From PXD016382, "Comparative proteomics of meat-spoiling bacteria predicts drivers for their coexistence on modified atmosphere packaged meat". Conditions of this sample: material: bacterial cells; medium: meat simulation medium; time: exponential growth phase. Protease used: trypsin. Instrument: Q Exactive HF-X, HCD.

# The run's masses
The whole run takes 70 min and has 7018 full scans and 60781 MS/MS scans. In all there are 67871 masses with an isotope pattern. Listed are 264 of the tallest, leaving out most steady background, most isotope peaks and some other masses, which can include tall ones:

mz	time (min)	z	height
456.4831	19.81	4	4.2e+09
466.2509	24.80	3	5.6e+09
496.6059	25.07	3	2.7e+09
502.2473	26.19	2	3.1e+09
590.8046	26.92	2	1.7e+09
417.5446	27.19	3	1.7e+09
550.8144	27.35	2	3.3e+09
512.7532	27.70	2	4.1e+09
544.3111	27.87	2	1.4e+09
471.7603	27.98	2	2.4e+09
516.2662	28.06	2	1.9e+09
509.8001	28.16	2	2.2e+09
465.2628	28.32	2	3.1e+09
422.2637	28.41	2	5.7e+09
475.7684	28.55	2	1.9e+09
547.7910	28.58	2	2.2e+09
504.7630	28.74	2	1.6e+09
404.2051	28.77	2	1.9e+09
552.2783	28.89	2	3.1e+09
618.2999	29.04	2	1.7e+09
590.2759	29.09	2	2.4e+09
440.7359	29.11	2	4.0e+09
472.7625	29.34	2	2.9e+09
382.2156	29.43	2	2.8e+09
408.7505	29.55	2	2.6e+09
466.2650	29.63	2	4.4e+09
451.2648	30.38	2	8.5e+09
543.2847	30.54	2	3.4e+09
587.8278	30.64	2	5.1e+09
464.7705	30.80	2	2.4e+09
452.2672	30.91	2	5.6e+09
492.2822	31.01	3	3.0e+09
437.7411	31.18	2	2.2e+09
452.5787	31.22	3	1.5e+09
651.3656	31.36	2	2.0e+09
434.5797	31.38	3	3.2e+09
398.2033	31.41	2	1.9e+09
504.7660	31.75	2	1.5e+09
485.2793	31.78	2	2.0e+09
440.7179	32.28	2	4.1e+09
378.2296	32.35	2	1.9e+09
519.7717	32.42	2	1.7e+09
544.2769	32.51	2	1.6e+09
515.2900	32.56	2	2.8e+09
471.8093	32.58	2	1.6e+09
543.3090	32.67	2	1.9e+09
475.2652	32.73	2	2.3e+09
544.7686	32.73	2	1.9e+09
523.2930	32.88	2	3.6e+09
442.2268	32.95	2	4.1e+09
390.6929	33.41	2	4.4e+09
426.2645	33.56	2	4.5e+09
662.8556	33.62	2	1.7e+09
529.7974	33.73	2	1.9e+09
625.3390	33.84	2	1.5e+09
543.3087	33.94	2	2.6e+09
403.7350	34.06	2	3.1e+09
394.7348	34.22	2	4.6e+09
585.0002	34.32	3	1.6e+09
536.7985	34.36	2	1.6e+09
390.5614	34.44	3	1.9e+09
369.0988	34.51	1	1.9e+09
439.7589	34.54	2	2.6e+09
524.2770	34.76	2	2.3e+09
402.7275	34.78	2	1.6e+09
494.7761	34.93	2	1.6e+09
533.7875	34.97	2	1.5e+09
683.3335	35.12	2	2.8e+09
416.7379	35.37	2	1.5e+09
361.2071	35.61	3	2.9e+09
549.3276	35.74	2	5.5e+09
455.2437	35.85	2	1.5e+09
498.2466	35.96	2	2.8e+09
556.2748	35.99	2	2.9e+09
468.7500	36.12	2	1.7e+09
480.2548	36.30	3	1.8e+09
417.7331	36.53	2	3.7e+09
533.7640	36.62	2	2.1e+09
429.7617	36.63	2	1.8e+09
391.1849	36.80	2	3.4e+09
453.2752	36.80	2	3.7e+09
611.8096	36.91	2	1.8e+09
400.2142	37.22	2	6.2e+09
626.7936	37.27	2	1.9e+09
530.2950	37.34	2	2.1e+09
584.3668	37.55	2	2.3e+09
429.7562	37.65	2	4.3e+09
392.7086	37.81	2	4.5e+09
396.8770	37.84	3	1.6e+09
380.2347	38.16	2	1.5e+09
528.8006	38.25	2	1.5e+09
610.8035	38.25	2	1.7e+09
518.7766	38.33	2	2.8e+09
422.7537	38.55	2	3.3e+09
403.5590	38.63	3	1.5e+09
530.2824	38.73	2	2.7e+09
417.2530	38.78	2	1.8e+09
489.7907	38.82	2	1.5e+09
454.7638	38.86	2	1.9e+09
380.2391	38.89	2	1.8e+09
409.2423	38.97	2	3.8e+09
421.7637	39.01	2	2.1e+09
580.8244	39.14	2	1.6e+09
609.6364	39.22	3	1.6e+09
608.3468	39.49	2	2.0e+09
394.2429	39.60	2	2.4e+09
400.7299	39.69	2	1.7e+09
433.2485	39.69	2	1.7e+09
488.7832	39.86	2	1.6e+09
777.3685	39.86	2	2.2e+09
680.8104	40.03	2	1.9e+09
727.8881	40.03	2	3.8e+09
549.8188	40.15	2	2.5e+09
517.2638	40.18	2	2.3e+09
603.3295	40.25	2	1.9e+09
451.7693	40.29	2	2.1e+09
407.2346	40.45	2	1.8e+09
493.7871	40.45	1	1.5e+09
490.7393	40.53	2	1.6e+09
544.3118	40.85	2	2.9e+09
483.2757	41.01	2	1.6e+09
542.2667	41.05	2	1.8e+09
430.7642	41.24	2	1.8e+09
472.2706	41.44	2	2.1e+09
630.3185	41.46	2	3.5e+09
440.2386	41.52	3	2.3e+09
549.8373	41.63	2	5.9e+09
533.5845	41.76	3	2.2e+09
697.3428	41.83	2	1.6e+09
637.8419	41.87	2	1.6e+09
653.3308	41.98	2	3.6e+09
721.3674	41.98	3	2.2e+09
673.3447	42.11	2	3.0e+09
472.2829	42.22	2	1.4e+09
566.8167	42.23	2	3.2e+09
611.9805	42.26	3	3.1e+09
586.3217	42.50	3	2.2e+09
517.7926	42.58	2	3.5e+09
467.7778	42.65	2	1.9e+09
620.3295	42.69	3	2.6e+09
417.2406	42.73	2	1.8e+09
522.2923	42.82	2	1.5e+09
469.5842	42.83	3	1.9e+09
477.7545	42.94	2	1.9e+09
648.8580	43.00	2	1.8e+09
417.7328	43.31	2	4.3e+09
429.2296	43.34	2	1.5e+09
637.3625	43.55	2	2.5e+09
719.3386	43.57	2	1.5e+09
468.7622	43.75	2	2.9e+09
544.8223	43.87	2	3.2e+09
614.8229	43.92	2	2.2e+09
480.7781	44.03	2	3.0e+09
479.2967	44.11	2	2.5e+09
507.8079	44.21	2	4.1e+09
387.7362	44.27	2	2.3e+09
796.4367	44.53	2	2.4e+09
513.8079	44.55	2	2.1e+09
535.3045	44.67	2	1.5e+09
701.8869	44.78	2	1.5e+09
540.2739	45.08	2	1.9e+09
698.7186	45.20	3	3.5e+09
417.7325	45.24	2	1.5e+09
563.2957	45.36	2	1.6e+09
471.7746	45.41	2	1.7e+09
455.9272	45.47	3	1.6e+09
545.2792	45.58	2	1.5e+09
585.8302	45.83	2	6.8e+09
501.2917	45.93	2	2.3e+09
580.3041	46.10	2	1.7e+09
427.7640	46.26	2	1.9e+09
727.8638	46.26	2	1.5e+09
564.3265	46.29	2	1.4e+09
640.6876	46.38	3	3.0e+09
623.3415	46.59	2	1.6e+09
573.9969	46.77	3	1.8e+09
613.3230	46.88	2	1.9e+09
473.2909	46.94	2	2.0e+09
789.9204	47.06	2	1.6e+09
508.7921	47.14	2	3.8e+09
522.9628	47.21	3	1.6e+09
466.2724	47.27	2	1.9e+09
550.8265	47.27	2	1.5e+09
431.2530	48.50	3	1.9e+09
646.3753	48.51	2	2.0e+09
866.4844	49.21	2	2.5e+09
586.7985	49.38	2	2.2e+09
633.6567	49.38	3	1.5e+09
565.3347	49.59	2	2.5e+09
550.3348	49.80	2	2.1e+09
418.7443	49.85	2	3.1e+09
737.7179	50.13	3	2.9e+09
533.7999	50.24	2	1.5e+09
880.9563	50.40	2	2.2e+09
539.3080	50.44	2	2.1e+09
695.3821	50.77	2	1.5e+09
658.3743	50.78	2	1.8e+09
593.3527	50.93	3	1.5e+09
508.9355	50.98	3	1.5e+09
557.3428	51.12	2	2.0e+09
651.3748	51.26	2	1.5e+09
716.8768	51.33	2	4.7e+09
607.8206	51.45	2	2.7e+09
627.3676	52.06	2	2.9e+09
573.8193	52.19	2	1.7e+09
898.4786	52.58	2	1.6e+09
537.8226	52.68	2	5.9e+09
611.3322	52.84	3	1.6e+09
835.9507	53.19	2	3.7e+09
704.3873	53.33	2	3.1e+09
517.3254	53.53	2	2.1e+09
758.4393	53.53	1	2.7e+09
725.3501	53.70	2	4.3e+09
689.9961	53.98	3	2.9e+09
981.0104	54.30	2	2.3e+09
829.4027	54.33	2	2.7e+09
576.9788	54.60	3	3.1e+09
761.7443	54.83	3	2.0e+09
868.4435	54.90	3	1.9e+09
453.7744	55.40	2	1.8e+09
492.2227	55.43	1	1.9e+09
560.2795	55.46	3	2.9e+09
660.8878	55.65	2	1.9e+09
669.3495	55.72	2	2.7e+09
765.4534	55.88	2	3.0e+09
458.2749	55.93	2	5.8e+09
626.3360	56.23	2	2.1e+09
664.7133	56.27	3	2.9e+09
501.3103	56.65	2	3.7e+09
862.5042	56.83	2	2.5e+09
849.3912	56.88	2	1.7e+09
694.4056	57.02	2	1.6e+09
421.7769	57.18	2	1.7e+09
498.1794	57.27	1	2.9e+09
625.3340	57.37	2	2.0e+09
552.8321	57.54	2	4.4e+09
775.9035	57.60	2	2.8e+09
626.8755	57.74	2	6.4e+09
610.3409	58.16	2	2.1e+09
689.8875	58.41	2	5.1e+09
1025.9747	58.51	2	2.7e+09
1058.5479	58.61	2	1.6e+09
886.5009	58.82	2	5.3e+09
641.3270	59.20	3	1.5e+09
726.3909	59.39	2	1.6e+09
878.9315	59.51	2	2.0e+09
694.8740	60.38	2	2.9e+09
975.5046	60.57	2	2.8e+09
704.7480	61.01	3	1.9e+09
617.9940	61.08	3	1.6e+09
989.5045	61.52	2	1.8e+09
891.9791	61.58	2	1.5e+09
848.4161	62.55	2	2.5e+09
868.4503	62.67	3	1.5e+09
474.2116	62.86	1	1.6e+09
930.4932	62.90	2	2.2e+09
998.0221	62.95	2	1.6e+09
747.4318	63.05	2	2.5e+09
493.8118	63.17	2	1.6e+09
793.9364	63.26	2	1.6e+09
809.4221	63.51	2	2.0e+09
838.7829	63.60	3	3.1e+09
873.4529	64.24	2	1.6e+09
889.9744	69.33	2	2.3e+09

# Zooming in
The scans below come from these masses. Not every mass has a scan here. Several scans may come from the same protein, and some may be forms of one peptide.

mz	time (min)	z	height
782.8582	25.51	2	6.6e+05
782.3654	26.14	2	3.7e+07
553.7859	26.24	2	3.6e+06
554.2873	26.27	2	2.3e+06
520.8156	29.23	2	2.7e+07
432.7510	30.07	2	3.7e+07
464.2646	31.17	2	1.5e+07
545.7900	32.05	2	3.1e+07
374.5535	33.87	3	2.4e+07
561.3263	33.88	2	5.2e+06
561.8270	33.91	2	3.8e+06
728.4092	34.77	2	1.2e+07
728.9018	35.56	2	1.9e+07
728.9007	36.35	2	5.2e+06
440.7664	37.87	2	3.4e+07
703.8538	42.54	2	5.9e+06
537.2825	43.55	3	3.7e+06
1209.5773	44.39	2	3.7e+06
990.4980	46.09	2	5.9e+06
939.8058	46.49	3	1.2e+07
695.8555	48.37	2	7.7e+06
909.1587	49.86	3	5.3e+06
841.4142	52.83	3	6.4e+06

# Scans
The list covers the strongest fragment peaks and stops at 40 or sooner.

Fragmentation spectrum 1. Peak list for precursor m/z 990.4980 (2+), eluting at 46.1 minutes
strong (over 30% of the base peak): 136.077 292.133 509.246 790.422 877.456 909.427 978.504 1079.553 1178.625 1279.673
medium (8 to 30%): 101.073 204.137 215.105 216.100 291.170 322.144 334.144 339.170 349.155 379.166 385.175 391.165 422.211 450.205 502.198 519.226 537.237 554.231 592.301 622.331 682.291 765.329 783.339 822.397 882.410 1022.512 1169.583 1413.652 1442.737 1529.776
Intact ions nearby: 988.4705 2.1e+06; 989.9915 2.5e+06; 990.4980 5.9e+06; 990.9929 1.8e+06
Likeliest peptide: TGYQSYTVTTSPALSMSGK as its M+1 isotope
Est. probability: 0.90
Other candidates: none
Peak labels: 204.14: y2, 291.17: y3, 422.21: y4, 509.25: y5, 622.33: y6, 790.42: y8, 877.46: y9, 978.50: y10, 1079.55: y11, 1178.63: y12, 1279.67: y13, 1442.74: y14, 1529.78: y15, 322.14: b3, 450.21: b4, 537.24: b5, 519.23: b5-H2O, 682.29: b6-H2O, 783.34: b7-H2O, 882.41: b8-H2O, 216.10: QS internal, 292.13: YQ internal, 349.16: GYQ internal, 379.17: YQS internal, 101.07: Imm-Q, 136.08: Imm-Y

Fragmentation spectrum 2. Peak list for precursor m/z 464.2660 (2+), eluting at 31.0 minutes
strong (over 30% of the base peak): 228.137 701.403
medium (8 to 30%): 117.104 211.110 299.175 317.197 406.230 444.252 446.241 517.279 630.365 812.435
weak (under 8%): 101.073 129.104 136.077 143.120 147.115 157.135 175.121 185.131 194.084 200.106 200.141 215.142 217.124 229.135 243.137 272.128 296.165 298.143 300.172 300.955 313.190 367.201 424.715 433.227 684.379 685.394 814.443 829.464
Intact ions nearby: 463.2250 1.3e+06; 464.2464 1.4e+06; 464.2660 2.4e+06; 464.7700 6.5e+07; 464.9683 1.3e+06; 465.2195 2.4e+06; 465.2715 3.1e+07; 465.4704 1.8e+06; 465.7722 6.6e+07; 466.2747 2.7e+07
Likeliest peptide: IEQIPAEK
Est. probability: 0.90
Other candidates: none
Peak labels: 147.12: y1, 444.25: y4, 685.39: y6, 814.44: y7, 243.14: b2, 129.10: y1-H2O, 215.14: a2, 101.07: Imm-Q
Probably mixed in: VQALAEAAR, charge 2, m/z 464.77; its peaks: 175.12: y1, 228.14: b2, 299.18: b3, 317.20: y3, 446.24: y4, 517.28: y5, 630.37: y6, 701.40: y7, 829.46: y8

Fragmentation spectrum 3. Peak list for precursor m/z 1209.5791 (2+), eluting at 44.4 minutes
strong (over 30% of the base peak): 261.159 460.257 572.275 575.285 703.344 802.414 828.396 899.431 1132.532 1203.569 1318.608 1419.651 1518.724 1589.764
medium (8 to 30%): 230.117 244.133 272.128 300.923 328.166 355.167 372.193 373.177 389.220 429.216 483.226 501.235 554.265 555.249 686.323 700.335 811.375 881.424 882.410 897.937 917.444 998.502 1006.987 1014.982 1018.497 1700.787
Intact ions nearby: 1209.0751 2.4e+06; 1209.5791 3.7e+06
Likeliest peptide: DGVTQAQQAVTDANTDVQDAQNK as its M+1 isotope
Est. probability: 0.99
Other candidates: none
Peak labels: 261.16: y2, 389.22: y3, 460.26: y4, 575.29: y5, 703.34: y6, 802.41: y7, 917.44: y8, 1018.50: y9, 1132.53: y10, 1203.57: y11, 1318.61: y12, 1419.65: y13, 1518.72: y14, 1589.76: y15, 272.13: b3, 373.18: b4, 501.24: b5, 572.28: b6, 700.34: b7, 828.40: b8, 899.43: b9, 998.50: b10, 372.19: y3-NH3, 686.32: y6-NH3, 1700.79: y16-NH3, 355.17: b4-H2O, 483.23: b5-H2O, 554.27: b6-H2O, 555.25: b6-NH3, 811.38: b8-NH3, 881.42: b9-H2O, 882.41: b9-NH3, 244.13: a3, 230.12: TQ internal, 328.17: QAQ internal, 429.22: TQAQ internal

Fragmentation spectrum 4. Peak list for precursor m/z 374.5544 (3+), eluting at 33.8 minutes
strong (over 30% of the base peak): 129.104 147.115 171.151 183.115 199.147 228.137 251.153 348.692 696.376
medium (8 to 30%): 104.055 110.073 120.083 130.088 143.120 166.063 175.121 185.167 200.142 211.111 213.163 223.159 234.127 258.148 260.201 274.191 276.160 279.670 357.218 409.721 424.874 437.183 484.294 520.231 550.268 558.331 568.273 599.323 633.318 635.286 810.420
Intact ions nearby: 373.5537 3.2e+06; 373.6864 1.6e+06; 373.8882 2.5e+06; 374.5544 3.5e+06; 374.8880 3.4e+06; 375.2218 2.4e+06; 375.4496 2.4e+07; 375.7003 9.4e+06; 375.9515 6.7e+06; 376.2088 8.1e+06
Likeliest peptide: VVLNPDSHLK
Est. probability: 0.99
Other candidates: none
Peak labels: 147.12: y1, 260.20: y2, 484.29: y4, 599.32: y5, 696.38: y6, 348.69: y6^2, 810.42: y7, 199.15: b2, 129.10: y1-H2O, 130.09: y1-NH3, 171.15: a2, 185.17: VL-CO internal, 200.14: LN-CO internal, 213.16: VL internal, 223.16: HL-CO internal, 228.14: LN internal, 251.15: HL internal, 437.18: PDSH internal, 550.27: PDSHL internal, 110.07: Imm-H

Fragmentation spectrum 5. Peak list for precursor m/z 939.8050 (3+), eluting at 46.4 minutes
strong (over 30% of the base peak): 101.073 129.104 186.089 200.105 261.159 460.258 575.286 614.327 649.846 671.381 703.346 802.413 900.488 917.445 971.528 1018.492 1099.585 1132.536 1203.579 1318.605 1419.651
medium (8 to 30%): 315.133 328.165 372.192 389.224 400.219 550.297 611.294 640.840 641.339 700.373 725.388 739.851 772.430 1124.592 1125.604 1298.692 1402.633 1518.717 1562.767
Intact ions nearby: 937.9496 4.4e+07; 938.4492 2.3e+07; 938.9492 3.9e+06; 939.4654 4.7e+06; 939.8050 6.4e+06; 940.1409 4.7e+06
Likeliest peptide: SALKDGVTQAQQAVTDANTDVQDAQNK as its M+1 isotope
Est. probability: 0.99
Other candidates: none
Peak labels: 261.16: y2, 460.26: y4, 575.29: y5, 703.35: y6, 802.41: y7, 917.45: y8, 1018.49: y9, 1132.54: y10, 1203.58: y11, 1318.61: y12, 1419.65: y13, 1518.72: y14, 671.38: b7, 772.43: b8, 900.49: b9, 971.53: b10, 1099.59: b11, 550.30: b11^2, 614.33: b12^2, 1298.69: b13, 649.85: b13^2, 129.10: y1-H2O, 372.19: y3-NH3, 1402.63: y13-NH3, 640.84: b13-H2O^2, 641.34: b13-NH3^2, 186.09: AN internal, 200.11: QA internal, 315.13: QDA internal, 328.17: QAQ internal, 101.07: Imm-Q

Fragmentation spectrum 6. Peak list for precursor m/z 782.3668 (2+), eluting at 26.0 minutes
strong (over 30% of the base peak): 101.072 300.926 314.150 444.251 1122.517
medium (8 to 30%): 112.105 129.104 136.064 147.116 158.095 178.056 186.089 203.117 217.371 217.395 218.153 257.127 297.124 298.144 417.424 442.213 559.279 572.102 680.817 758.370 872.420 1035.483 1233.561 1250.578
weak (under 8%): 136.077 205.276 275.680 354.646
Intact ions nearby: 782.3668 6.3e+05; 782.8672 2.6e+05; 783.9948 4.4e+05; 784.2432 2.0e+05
Likeliest peptide: NAQQSYNQADPEAK
Est. probability: 0.99
Other candidates: none
Peak labels: 147.12: y1, 218.15: y2, 444.25: y4, 559.28: y5, 758.37: y7, 872.42: y8, 1035.48: y9, 1122.52: y10, 1250.58: y11, 186.09: b2, 314.15: b3, 442.21: b4, 129.10: y1-H2O, 1233.56: y11-NH3, 680.82: y12-H2O^2, 297.12: b3-NH3, 158.10: a2, 257.13: QQ internal, 298.14: PEA internal, 101.07: Imm-Q, 136.08: Imm-Y

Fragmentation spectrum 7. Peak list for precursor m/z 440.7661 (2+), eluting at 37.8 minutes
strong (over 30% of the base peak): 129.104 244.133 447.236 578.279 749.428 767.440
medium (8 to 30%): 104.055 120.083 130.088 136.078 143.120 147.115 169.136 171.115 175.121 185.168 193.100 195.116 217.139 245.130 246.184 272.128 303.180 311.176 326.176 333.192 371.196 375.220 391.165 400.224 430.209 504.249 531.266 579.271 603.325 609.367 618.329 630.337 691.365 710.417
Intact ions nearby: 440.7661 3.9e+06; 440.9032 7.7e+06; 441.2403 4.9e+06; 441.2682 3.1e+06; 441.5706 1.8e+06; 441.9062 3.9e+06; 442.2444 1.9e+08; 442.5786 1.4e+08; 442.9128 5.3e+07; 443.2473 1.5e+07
Likeliest peptide: IGTSYIVK
Est. probability: 0.99
Other candidates: none
Peak labels: 147.12: y1, 246.18: y2, 609.37: y5, 710.42: y6, 767.44: y7, 171.12: b2, 129.10: y1-H2O, 130.09: y1-NH3, 749.43: y7-H2O, 375.22: y7-H2O^2, 504.25: b5-H2O, 143.12: a2, 136.08: Imm-Y

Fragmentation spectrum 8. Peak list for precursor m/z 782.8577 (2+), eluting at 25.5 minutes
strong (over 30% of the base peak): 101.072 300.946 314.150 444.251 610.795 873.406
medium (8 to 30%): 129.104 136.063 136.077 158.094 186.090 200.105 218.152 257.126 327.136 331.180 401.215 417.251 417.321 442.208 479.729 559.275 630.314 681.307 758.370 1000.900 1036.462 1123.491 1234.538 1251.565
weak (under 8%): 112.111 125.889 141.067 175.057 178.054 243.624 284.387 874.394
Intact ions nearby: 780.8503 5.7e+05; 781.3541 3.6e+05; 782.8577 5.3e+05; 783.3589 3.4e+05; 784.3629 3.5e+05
Compared with scan 6, the neutral mass is about 0.98 Da heavier. Shared peaks include that scan's b2, b3, b4, y2, y4, y5 and y7. Shifted by that mass: that scan's y8 to 873.41, y9 to 1036.46, y10 to 1123.49, y11 to 1251.57.
Likeliest peptide: NAQQSYN[+0.9840]QADPEAK
Est. probability: 0.95
Other candidates: none
Peak labels: 218.15: y2, 444.25: y4, 559.28: y5, 630.31: y6, 758.37: y7, 873.41: y8, 1036.46: y9, 1123.49: y10, 1251.57: y11, 186.09: b2, 314.15: b3, 442.21: b4, 129.10: y1-H2O, 1234.54: y11-NH3, 681.31: y12-H2O^2, 158.09: a2, 200.11: AQ internal, 257.13: QQ internal, 101.07: Imm-Q, 136.08: Imm-Y

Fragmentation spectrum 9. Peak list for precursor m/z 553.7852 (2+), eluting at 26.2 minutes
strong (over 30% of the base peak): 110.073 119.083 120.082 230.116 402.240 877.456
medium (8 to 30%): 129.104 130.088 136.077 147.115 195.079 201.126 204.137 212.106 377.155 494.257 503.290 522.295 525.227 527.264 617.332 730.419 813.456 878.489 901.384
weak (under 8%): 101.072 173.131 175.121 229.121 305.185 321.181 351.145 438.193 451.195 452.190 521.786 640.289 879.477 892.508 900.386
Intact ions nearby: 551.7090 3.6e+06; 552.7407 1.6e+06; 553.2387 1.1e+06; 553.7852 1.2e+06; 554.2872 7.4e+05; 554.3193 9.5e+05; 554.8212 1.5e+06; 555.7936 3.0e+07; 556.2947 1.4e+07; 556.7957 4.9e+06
Likeliest peptide: TQM[+15.9949]LNTPTGK
Est. probability: 0.99
Other candidates: none
Peak labels: 147.12: y1, 204.14: y2, 305.19: y3, 402.24: y4, 503.29: y5, 617.33: y6, 730.42: y7, 877.46: y8, 230.12: b2, 377.16: b3, 129.10: y1-H2O, 130.09: y1-NH3, 813.46: y8-CH4SO, 494.26: y9-H2O^2, 212.11: b2-H2O, 521.79: parent-CH4SO^2, 101.07: Imm-Q

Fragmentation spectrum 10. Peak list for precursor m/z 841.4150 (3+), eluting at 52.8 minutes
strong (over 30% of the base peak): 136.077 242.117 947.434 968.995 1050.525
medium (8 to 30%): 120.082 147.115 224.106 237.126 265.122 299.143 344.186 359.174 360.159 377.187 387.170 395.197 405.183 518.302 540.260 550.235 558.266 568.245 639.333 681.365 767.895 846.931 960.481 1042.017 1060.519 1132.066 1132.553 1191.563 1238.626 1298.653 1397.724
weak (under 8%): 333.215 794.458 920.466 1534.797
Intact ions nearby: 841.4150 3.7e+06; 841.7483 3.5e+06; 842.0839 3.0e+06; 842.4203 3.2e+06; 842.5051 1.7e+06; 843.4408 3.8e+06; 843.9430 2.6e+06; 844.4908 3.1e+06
Likeliest peptide: GTTYYPFSAHVNENFLYGQSVK
Est. probability: 0.99
Other candidates: none
Peak labels: 147.12: y1, 333.22: y3, 518.30: y5, 681.37: y6, 794.46: y7, 1298.65: y11, 1397.72: y12, 767.90: y13^2, 846.93: y15^2, 920.47: y16^2, 969.00: y17^2, 1050.53: y18^2, 1132.07: y19^2, 960.48: y17-NH3^2, 1042.02: y18-NH3^2, 242.12: b3-H2O, 405.18: b4-H2O, 568.25: b5-H2O, 237.13: TY-CO internal, 265.12: TY internal, 540.26: PFSAH internal, 639.33: PFSAHV internal, 120.08: Imm-F, 136.08: Imm-Y

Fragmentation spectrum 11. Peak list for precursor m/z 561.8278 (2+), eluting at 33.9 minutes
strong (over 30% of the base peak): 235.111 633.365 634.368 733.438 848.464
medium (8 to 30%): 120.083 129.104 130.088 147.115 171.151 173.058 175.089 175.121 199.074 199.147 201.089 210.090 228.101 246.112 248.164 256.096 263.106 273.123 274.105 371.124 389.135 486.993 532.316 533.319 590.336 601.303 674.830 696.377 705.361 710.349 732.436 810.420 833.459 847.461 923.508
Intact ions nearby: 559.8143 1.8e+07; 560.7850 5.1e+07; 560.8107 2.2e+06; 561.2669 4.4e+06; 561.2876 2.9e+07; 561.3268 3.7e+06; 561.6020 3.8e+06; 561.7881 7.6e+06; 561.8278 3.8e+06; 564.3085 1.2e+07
Likeliest peptide: VVLNPDSHLK as its M+1 isotope
Est. probability: 0.85
Other candidates: none
Peak labels: 147.12: y1, 696.38: y6, 810.42: y7, 923.51: y8, 199.15: b2, 129.10: y1-H2O, 130.09: y1-NH3, 171.15: a2

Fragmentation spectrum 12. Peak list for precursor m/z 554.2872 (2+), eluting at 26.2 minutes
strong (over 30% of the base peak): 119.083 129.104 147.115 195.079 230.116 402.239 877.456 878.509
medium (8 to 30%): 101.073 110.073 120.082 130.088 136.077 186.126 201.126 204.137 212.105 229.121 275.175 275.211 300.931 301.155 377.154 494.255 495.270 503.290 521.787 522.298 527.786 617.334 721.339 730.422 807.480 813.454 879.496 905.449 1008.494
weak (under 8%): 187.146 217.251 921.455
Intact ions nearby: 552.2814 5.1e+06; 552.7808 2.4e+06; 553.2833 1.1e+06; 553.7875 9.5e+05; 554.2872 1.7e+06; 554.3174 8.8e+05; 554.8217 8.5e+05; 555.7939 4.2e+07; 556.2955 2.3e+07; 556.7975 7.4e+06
Likeliest peptide: TQM[+15.9949]LNTPTGK as its M+1 isotope
Est. probability: 0.99
Other candidates: none
Peak labels: 147.12: y1, 204.14: y2, 402.24: y4, 503.29: y5, 617.33: y6, 730.42: y7, 877.46: y8, 230.12: b2, 377.15: b3, 129.10: y1-H2O, 130.09: y1-NH3, 186.13: y2-H2O, 813.45: y8-CH4SO, 494.26: y9-H2O^2, 212.11: b2-H2O, 521.79: parent-CH4SO^2, 101.07: Imm-Q

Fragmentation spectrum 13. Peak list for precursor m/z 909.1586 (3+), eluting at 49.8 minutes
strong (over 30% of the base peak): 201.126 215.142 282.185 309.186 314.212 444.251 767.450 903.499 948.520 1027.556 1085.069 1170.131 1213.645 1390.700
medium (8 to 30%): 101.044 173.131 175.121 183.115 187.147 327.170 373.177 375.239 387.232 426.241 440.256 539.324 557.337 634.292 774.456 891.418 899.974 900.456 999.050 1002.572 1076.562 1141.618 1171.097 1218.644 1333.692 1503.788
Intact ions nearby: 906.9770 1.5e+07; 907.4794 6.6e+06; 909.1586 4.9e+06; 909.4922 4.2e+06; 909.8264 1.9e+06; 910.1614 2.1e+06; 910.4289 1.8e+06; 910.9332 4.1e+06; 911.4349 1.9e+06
Likeliest peptide: VTVSGIDGTPNQTTAIDKIEQIPAEK
Est. probability: 0.90
Other candidates: none
Peak labels: 948.52: y17^2, 999.05: y18^2, 1027.56: y19^2, 1170.13: y22^2, 1213.65: y23^2, 201.13: b2, 387.23: b4, 444.25: b5, 557.34: b6, 899.97: b18^2, 1085.07: b21^2, 1141.62: b22^2, 183.12: b2-H2O, 282.19: b3-H2O, 426.24: b5-H2O, 539.32: b6-H2O, 1076.56: b21-NH3^2, 173.13: a2, 373.18: SGID internal

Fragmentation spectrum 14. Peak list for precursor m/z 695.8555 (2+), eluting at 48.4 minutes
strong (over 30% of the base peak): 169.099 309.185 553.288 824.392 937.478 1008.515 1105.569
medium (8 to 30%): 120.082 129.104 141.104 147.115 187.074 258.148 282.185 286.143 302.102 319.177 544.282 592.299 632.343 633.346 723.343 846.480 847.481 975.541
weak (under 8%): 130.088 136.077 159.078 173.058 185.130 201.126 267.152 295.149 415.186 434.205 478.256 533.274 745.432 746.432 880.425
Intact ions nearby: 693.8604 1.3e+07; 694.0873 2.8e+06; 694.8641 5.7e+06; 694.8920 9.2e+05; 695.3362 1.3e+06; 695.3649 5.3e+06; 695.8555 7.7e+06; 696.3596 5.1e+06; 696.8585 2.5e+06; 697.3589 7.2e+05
Likeliest peptide: DGLPALTMNTTEK
Est. probability: 0.99
Other candidates: none
Peak labels: 147.12: y1, 478.26: y4, 592.30: y5, 723.34: y6, 824.39: y7, 937.48: y8, 1008.52: y9, 1105.57: y10, 553.29: y10^2, 173.06: b2, 286.14: b3, 129.10: y1-H2O, 130.09: y1-NH3, 544.28: y10-H2O^2, 258.15: a3, 141.10: PA-CO internal, 169.10: PA internal, 185.13: AL internal, 282.19: LPA internal
Probably mixed in: DADLQTIVVDSGR, charge 2, m/z 694.86; its peaks: 187.07: b2, 302.10: b3, 319.18: y3, 415.19: b4, 434.21: y4, 533.27: y5, 632.34: y6, 745.43: y7, 846.48: y8

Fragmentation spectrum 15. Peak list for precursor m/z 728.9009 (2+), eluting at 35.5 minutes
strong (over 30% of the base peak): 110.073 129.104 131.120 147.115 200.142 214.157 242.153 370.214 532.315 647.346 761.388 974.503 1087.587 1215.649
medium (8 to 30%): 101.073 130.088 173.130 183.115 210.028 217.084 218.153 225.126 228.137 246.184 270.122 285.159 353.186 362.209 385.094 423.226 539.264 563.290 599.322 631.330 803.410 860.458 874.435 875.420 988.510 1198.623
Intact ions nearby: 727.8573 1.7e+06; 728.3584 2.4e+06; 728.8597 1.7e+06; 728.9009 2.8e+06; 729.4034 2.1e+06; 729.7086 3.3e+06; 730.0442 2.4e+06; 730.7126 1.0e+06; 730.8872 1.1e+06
Likeliest peptide: LQQINVNN[+0.9840]GQTVK
Est. probability: 0.98
Other candidates: none
Peak labels: 147.12: y1, 246.18: y2, 532.32: y5, 647.35: y6, 761.39: y7, 860.46: y8, 974.50: y9, 1087.59: y10, 1215.65: y11, 242.15: b2, 370.21: b3, 129.10: y1-H2O, 130.09: y1-NH3, 1198.62: y11-NH3, 599.32: y11-H2O^2, 225.13: b2-NH3, 353.19: b3-NH3, 214.16: a2, 200.14: IN-CO internal, 228.14: IN internal, 101.07: Imm-Q

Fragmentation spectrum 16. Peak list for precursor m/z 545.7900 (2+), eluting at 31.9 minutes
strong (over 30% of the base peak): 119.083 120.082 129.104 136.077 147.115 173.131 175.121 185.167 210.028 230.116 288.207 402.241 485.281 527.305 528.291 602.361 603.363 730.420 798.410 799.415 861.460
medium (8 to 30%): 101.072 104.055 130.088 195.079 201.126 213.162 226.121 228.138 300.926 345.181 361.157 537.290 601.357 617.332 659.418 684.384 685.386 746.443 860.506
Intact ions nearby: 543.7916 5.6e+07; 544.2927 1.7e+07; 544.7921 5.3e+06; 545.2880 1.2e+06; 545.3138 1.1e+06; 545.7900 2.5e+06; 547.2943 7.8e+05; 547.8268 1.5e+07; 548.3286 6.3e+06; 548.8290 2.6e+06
Against scan 9, this peptide measures about 15.99 Da lighter. Recurring here: that scan's b2, y1, y4, y6 and y7. Moved by the same mass: scan 9's b3 to 361.16, y8 to 861.46.
Likeliest peptide: TQMLNTPTGK
Est. probability: 0.99
Other candidates: none
Peak labels: 147.12: y1, 402.24: y4, 617.33: y6, 730.42: y7, 861.46: y8, 230.12: b2, 361.16: b3, 129.10: y1-H2O, 130.09: y1-NH3, 485.28: y5-H2O, 101.07: Imm-Q, 104.06: Imm-M

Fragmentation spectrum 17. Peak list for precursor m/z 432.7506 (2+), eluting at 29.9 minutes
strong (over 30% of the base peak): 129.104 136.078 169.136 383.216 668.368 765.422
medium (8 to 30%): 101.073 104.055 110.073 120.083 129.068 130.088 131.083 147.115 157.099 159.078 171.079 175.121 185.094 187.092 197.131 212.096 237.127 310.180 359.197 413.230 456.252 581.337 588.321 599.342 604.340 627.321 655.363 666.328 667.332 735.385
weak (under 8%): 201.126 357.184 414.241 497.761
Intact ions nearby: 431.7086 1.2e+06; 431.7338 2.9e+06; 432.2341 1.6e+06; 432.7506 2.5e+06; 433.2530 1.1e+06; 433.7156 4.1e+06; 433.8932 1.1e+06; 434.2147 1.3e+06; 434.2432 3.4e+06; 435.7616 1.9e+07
Likeliest peptide: VPSTAVYK
Est. probability: 0.99
Other candidates: none
Peak labels: 147.12: y1, 310.18: y2, 581.34: y5, 668.37: y6, 765.42: y7, 383.22: y7^2, 197.13: b2, 456.25: b5, 129.10: y1-H2O, 130.09: y1-NH3, 169.14: a2, 157.10: PS-CO internal, 185.09: PS internal, 357.18: PSTA internal, 359.20: STAV internal, 136.08: Imm-Y

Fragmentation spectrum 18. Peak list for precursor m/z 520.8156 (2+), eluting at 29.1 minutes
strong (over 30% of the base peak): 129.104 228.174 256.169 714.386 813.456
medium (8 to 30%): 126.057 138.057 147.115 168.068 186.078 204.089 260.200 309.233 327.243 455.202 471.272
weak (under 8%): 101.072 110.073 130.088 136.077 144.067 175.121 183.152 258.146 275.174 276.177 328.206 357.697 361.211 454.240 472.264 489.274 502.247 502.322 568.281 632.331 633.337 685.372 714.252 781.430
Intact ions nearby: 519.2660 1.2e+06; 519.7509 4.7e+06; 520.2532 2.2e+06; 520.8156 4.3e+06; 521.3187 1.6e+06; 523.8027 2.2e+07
Likeliest peptide: VKVPQNDLK
Est. probability: 0.99
Other candidates: none
Peak labels: 147.12: y1, 260.20: y2, 489.27: y4, 714.39: y6, 357.70: y6^2, 813.46: y7, 228.17: b2, 327.24: b3, 781.43: b7, 129.10: y1-H2O, 130.09: y1-NH3, 309.23: b3-H2O, 568.28: PQNDL internal, 101.07: Imm-Q

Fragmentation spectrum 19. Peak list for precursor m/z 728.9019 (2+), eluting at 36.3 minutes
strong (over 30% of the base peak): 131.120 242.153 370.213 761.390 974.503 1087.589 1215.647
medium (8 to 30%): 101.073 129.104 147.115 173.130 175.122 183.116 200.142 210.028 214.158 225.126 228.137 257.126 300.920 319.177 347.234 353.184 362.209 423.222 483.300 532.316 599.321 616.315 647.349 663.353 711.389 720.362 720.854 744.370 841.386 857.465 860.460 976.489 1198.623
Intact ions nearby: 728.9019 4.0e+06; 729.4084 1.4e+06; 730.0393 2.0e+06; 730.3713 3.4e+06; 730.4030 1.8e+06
Same precursor as scan 15. Shared peaks include that scan's y1, y5, y6, y7, y8, y9, y10 and y11.
Likeliest peptide: LQQINVNN[+0.9840]GQTVK
Est. probability: 0.98
Other candidates: none
Peak labels: 147.12: y1, 347.23: y3, 532.32: y5, 647.35: y6, 761.39: y7, 860.46: y8, 974.50: y9, 1087.59: y10, 1215.65: y11, 242.15: b2, 370.21: b3, 483.30: b4, 129.10: y1-H2O, 1198.62: y11-NH3, 599.32: y11-H2O^2, 663.35: y12-H2O^2, 225.13: b2-NH3, 353.18: b3-NH3, 214.16: a2, 200.14: IN-CO internal, 228.14: IN internal, 257.13: QQ internal, 101.07: Imm-Q

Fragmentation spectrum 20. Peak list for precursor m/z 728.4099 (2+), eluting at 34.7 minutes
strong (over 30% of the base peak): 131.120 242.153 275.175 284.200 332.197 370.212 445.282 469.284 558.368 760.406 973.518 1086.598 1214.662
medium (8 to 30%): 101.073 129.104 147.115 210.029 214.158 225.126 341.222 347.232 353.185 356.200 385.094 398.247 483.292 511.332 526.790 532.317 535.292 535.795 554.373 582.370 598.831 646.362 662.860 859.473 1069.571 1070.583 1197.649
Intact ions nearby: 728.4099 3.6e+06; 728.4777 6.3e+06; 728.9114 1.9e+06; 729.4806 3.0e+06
Relative to scan 15, this peptide measures about 0.98 Da lighter. Shared peaks include that scan's b2, b3, y1 and y5. Shifted by that mass: that scan's y6 to 646.36, y7 to 760.41, y8 to 859.47, y9 to 973.52, y10 to 1086.60.
Likeliest peptide: LQQINVNNGQTVK
Est. probability: 0.99
Other candidates: none
Peak labels: 147.12: y1, 347.23: y3, 532.32: y5, 646.36: y6, 760.41: y7, 859.47: y8, 973.52: y9, 1086.60: y10, 1214.66: y11, 242.15: b2, 370.21: b3, 129.10: y1-H2O, 1069.57: y10-NH3, 535.29: y10-NH3^2, 1197.65: y11-NH3, 598.83: y11-H2O^2, 662.86: y12-H2O^2, 225.13: b2-NH3, 353.19: b3-NH3, 214.16: a2, 356.20: QIN internal, 101.07: Imm-Q

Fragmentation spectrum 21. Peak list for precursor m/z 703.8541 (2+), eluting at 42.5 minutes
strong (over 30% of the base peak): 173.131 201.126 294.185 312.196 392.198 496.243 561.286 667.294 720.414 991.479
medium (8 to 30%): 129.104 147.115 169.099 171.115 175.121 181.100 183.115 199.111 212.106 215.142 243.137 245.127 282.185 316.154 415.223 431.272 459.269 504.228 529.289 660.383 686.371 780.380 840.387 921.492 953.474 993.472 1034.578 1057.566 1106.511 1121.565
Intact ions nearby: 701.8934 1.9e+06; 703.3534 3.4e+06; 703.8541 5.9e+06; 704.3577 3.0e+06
Compared with scan 14, this peptide measures about 16.00 Da heavier. The peaks in common include scan 14's y1. Shifted by that mass, divided by the ion's charge: that scan's y7 to 840.39, y8 to 953.47, y10 to 1121.57, y10^2 to 561.29.
Likeliest peptide: DGLPALTM[+15.9949]NTTEK
Est. probability: 0.90
Other candidates: none
Peak labels: 147.12: y1, 840.39: y7, 953.47: y8, 1121.57: y10, 561.29: y10^2, 129.10: y1-H2O, 1057.57: y10-CH4SO, 529.29: y10-CH4SO^2

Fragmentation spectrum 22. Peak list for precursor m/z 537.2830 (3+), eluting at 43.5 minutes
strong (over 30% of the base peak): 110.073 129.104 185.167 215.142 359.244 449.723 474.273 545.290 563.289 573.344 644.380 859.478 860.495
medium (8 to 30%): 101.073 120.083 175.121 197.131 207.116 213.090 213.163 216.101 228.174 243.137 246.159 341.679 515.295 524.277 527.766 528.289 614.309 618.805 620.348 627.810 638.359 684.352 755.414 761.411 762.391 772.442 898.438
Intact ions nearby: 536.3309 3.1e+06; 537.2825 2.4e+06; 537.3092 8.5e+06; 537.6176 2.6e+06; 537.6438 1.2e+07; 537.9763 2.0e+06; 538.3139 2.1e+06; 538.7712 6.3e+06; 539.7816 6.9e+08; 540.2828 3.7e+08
Likeliest peptide: not identified

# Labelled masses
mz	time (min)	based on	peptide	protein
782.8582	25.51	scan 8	NAQQSYN[+0.9840]QADPEAK	Biotin/lipoyl-binding protein (A0AB35FYM3)
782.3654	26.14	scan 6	NAQQSYNQADPEAK	Biotin/lipoyl-binding protein (A0AB35FYM3)
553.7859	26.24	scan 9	TQM[+15.9949]LNTPTGK	Biotin/lipoyl-binding protein (A0AB35FYM3)
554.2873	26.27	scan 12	TQM[+15.9949]LNTPTGK as its M+1 isotope	Biotin/lipoyl-binding protein (A0AB35FYM3)
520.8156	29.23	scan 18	VKVPQNDLK	Biotin/lipoyl-binding protein (A0AB35FYM3)
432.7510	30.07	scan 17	VPSTAVYK	Biotin/lipoyl-binding protein (A0AB35FYM3)
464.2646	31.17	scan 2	IEQIPAEK	Biotin/lipoyl-binding protein (A0AB35FYM3)
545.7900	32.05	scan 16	TQMLNTPTGK	Biotin/lipoyl-binding protein (A0AB35FYM3)
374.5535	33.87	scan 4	VVLNPDSHLK	Biotin/lipoyl-binding protein (A0AB35FYM3)
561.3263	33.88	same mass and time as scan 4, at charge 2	VVLNPDSHLK	Biotin/lipoyl-binding protein (A0AB35FYM3)
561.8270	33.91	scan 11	VVLNPDSHLK as its M+1 isotope	Biotin/lipoyl-binding protein (A0AB35FYM3)
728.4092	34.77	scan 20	LQQINVNNGQTVK	Biotin/lipoyl-binding protein (A0AB35FYM3)
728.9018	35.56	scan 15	LQQINVNN[+0.9840]GQTVK	Biotin/lipoyl-binding protein (A0AB35FYM3)
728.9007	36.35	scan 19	LQQINVNN[+0.9840]GQTVK	Biotin/lipoyl-binding protein (A0AB35FYM3)
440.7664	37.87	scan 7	IGTSYIVK	Biotin/lipoyl-binding protein (A0AB35FYM3)
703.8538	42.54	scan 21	DGLPALTM[+15.9949]NTTEK	Biotin/lipoyl-binding protein (A0AB35FYM3)
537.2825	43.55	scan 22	not assigned	-
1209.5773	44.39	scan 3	DGVTQAQQAVTDANTDVQDAQNK as its M+1 isotope	Biotin/lipoyl-binding protein (A0AB35FYM3)
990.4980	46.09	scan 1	TGYQSYTVTTSPALSMSGK as its M+1 isotope	Biotin/lipoyl-binding protein (A0AB35FYM3)
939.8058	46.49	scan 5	SALKDGVTQAQQAVTDANTDVQDAQNK as its M+1 isotope	Biotin/lipoyl-binding protein (A0AB35FYM3)
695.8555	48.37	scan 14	DGLPALTMNTTEK	Biotin/lipoyl-binding protein (A0AB35FYM3)
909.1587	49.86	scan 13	VTVSGIDGTPNQTTAIDKIEQIPAEK	Biotin/lipoyl-binding protein (A0AB35FYM3)
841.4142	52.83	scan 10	GTTYYPFSAHVNENFLYGQSVK	Biotin/lipoyl-binding protein (A0AB35FYM3)

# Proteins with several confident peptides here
- Scans 1, 2, 3, 4, 5, 6, 7, 8, 9, 10, 11, 12, 13, 14, 15, 16, 17, 18, 19, 20 and 21: 14 peptides of Biotin/lipoyl-binding protein (KII88_04100, A0AB35FYM3). These scans cover residues 42-60, 66-88, 128-168, 196-208, 228-253, 256-294, 315-322 and 331-340 of its 347 residues.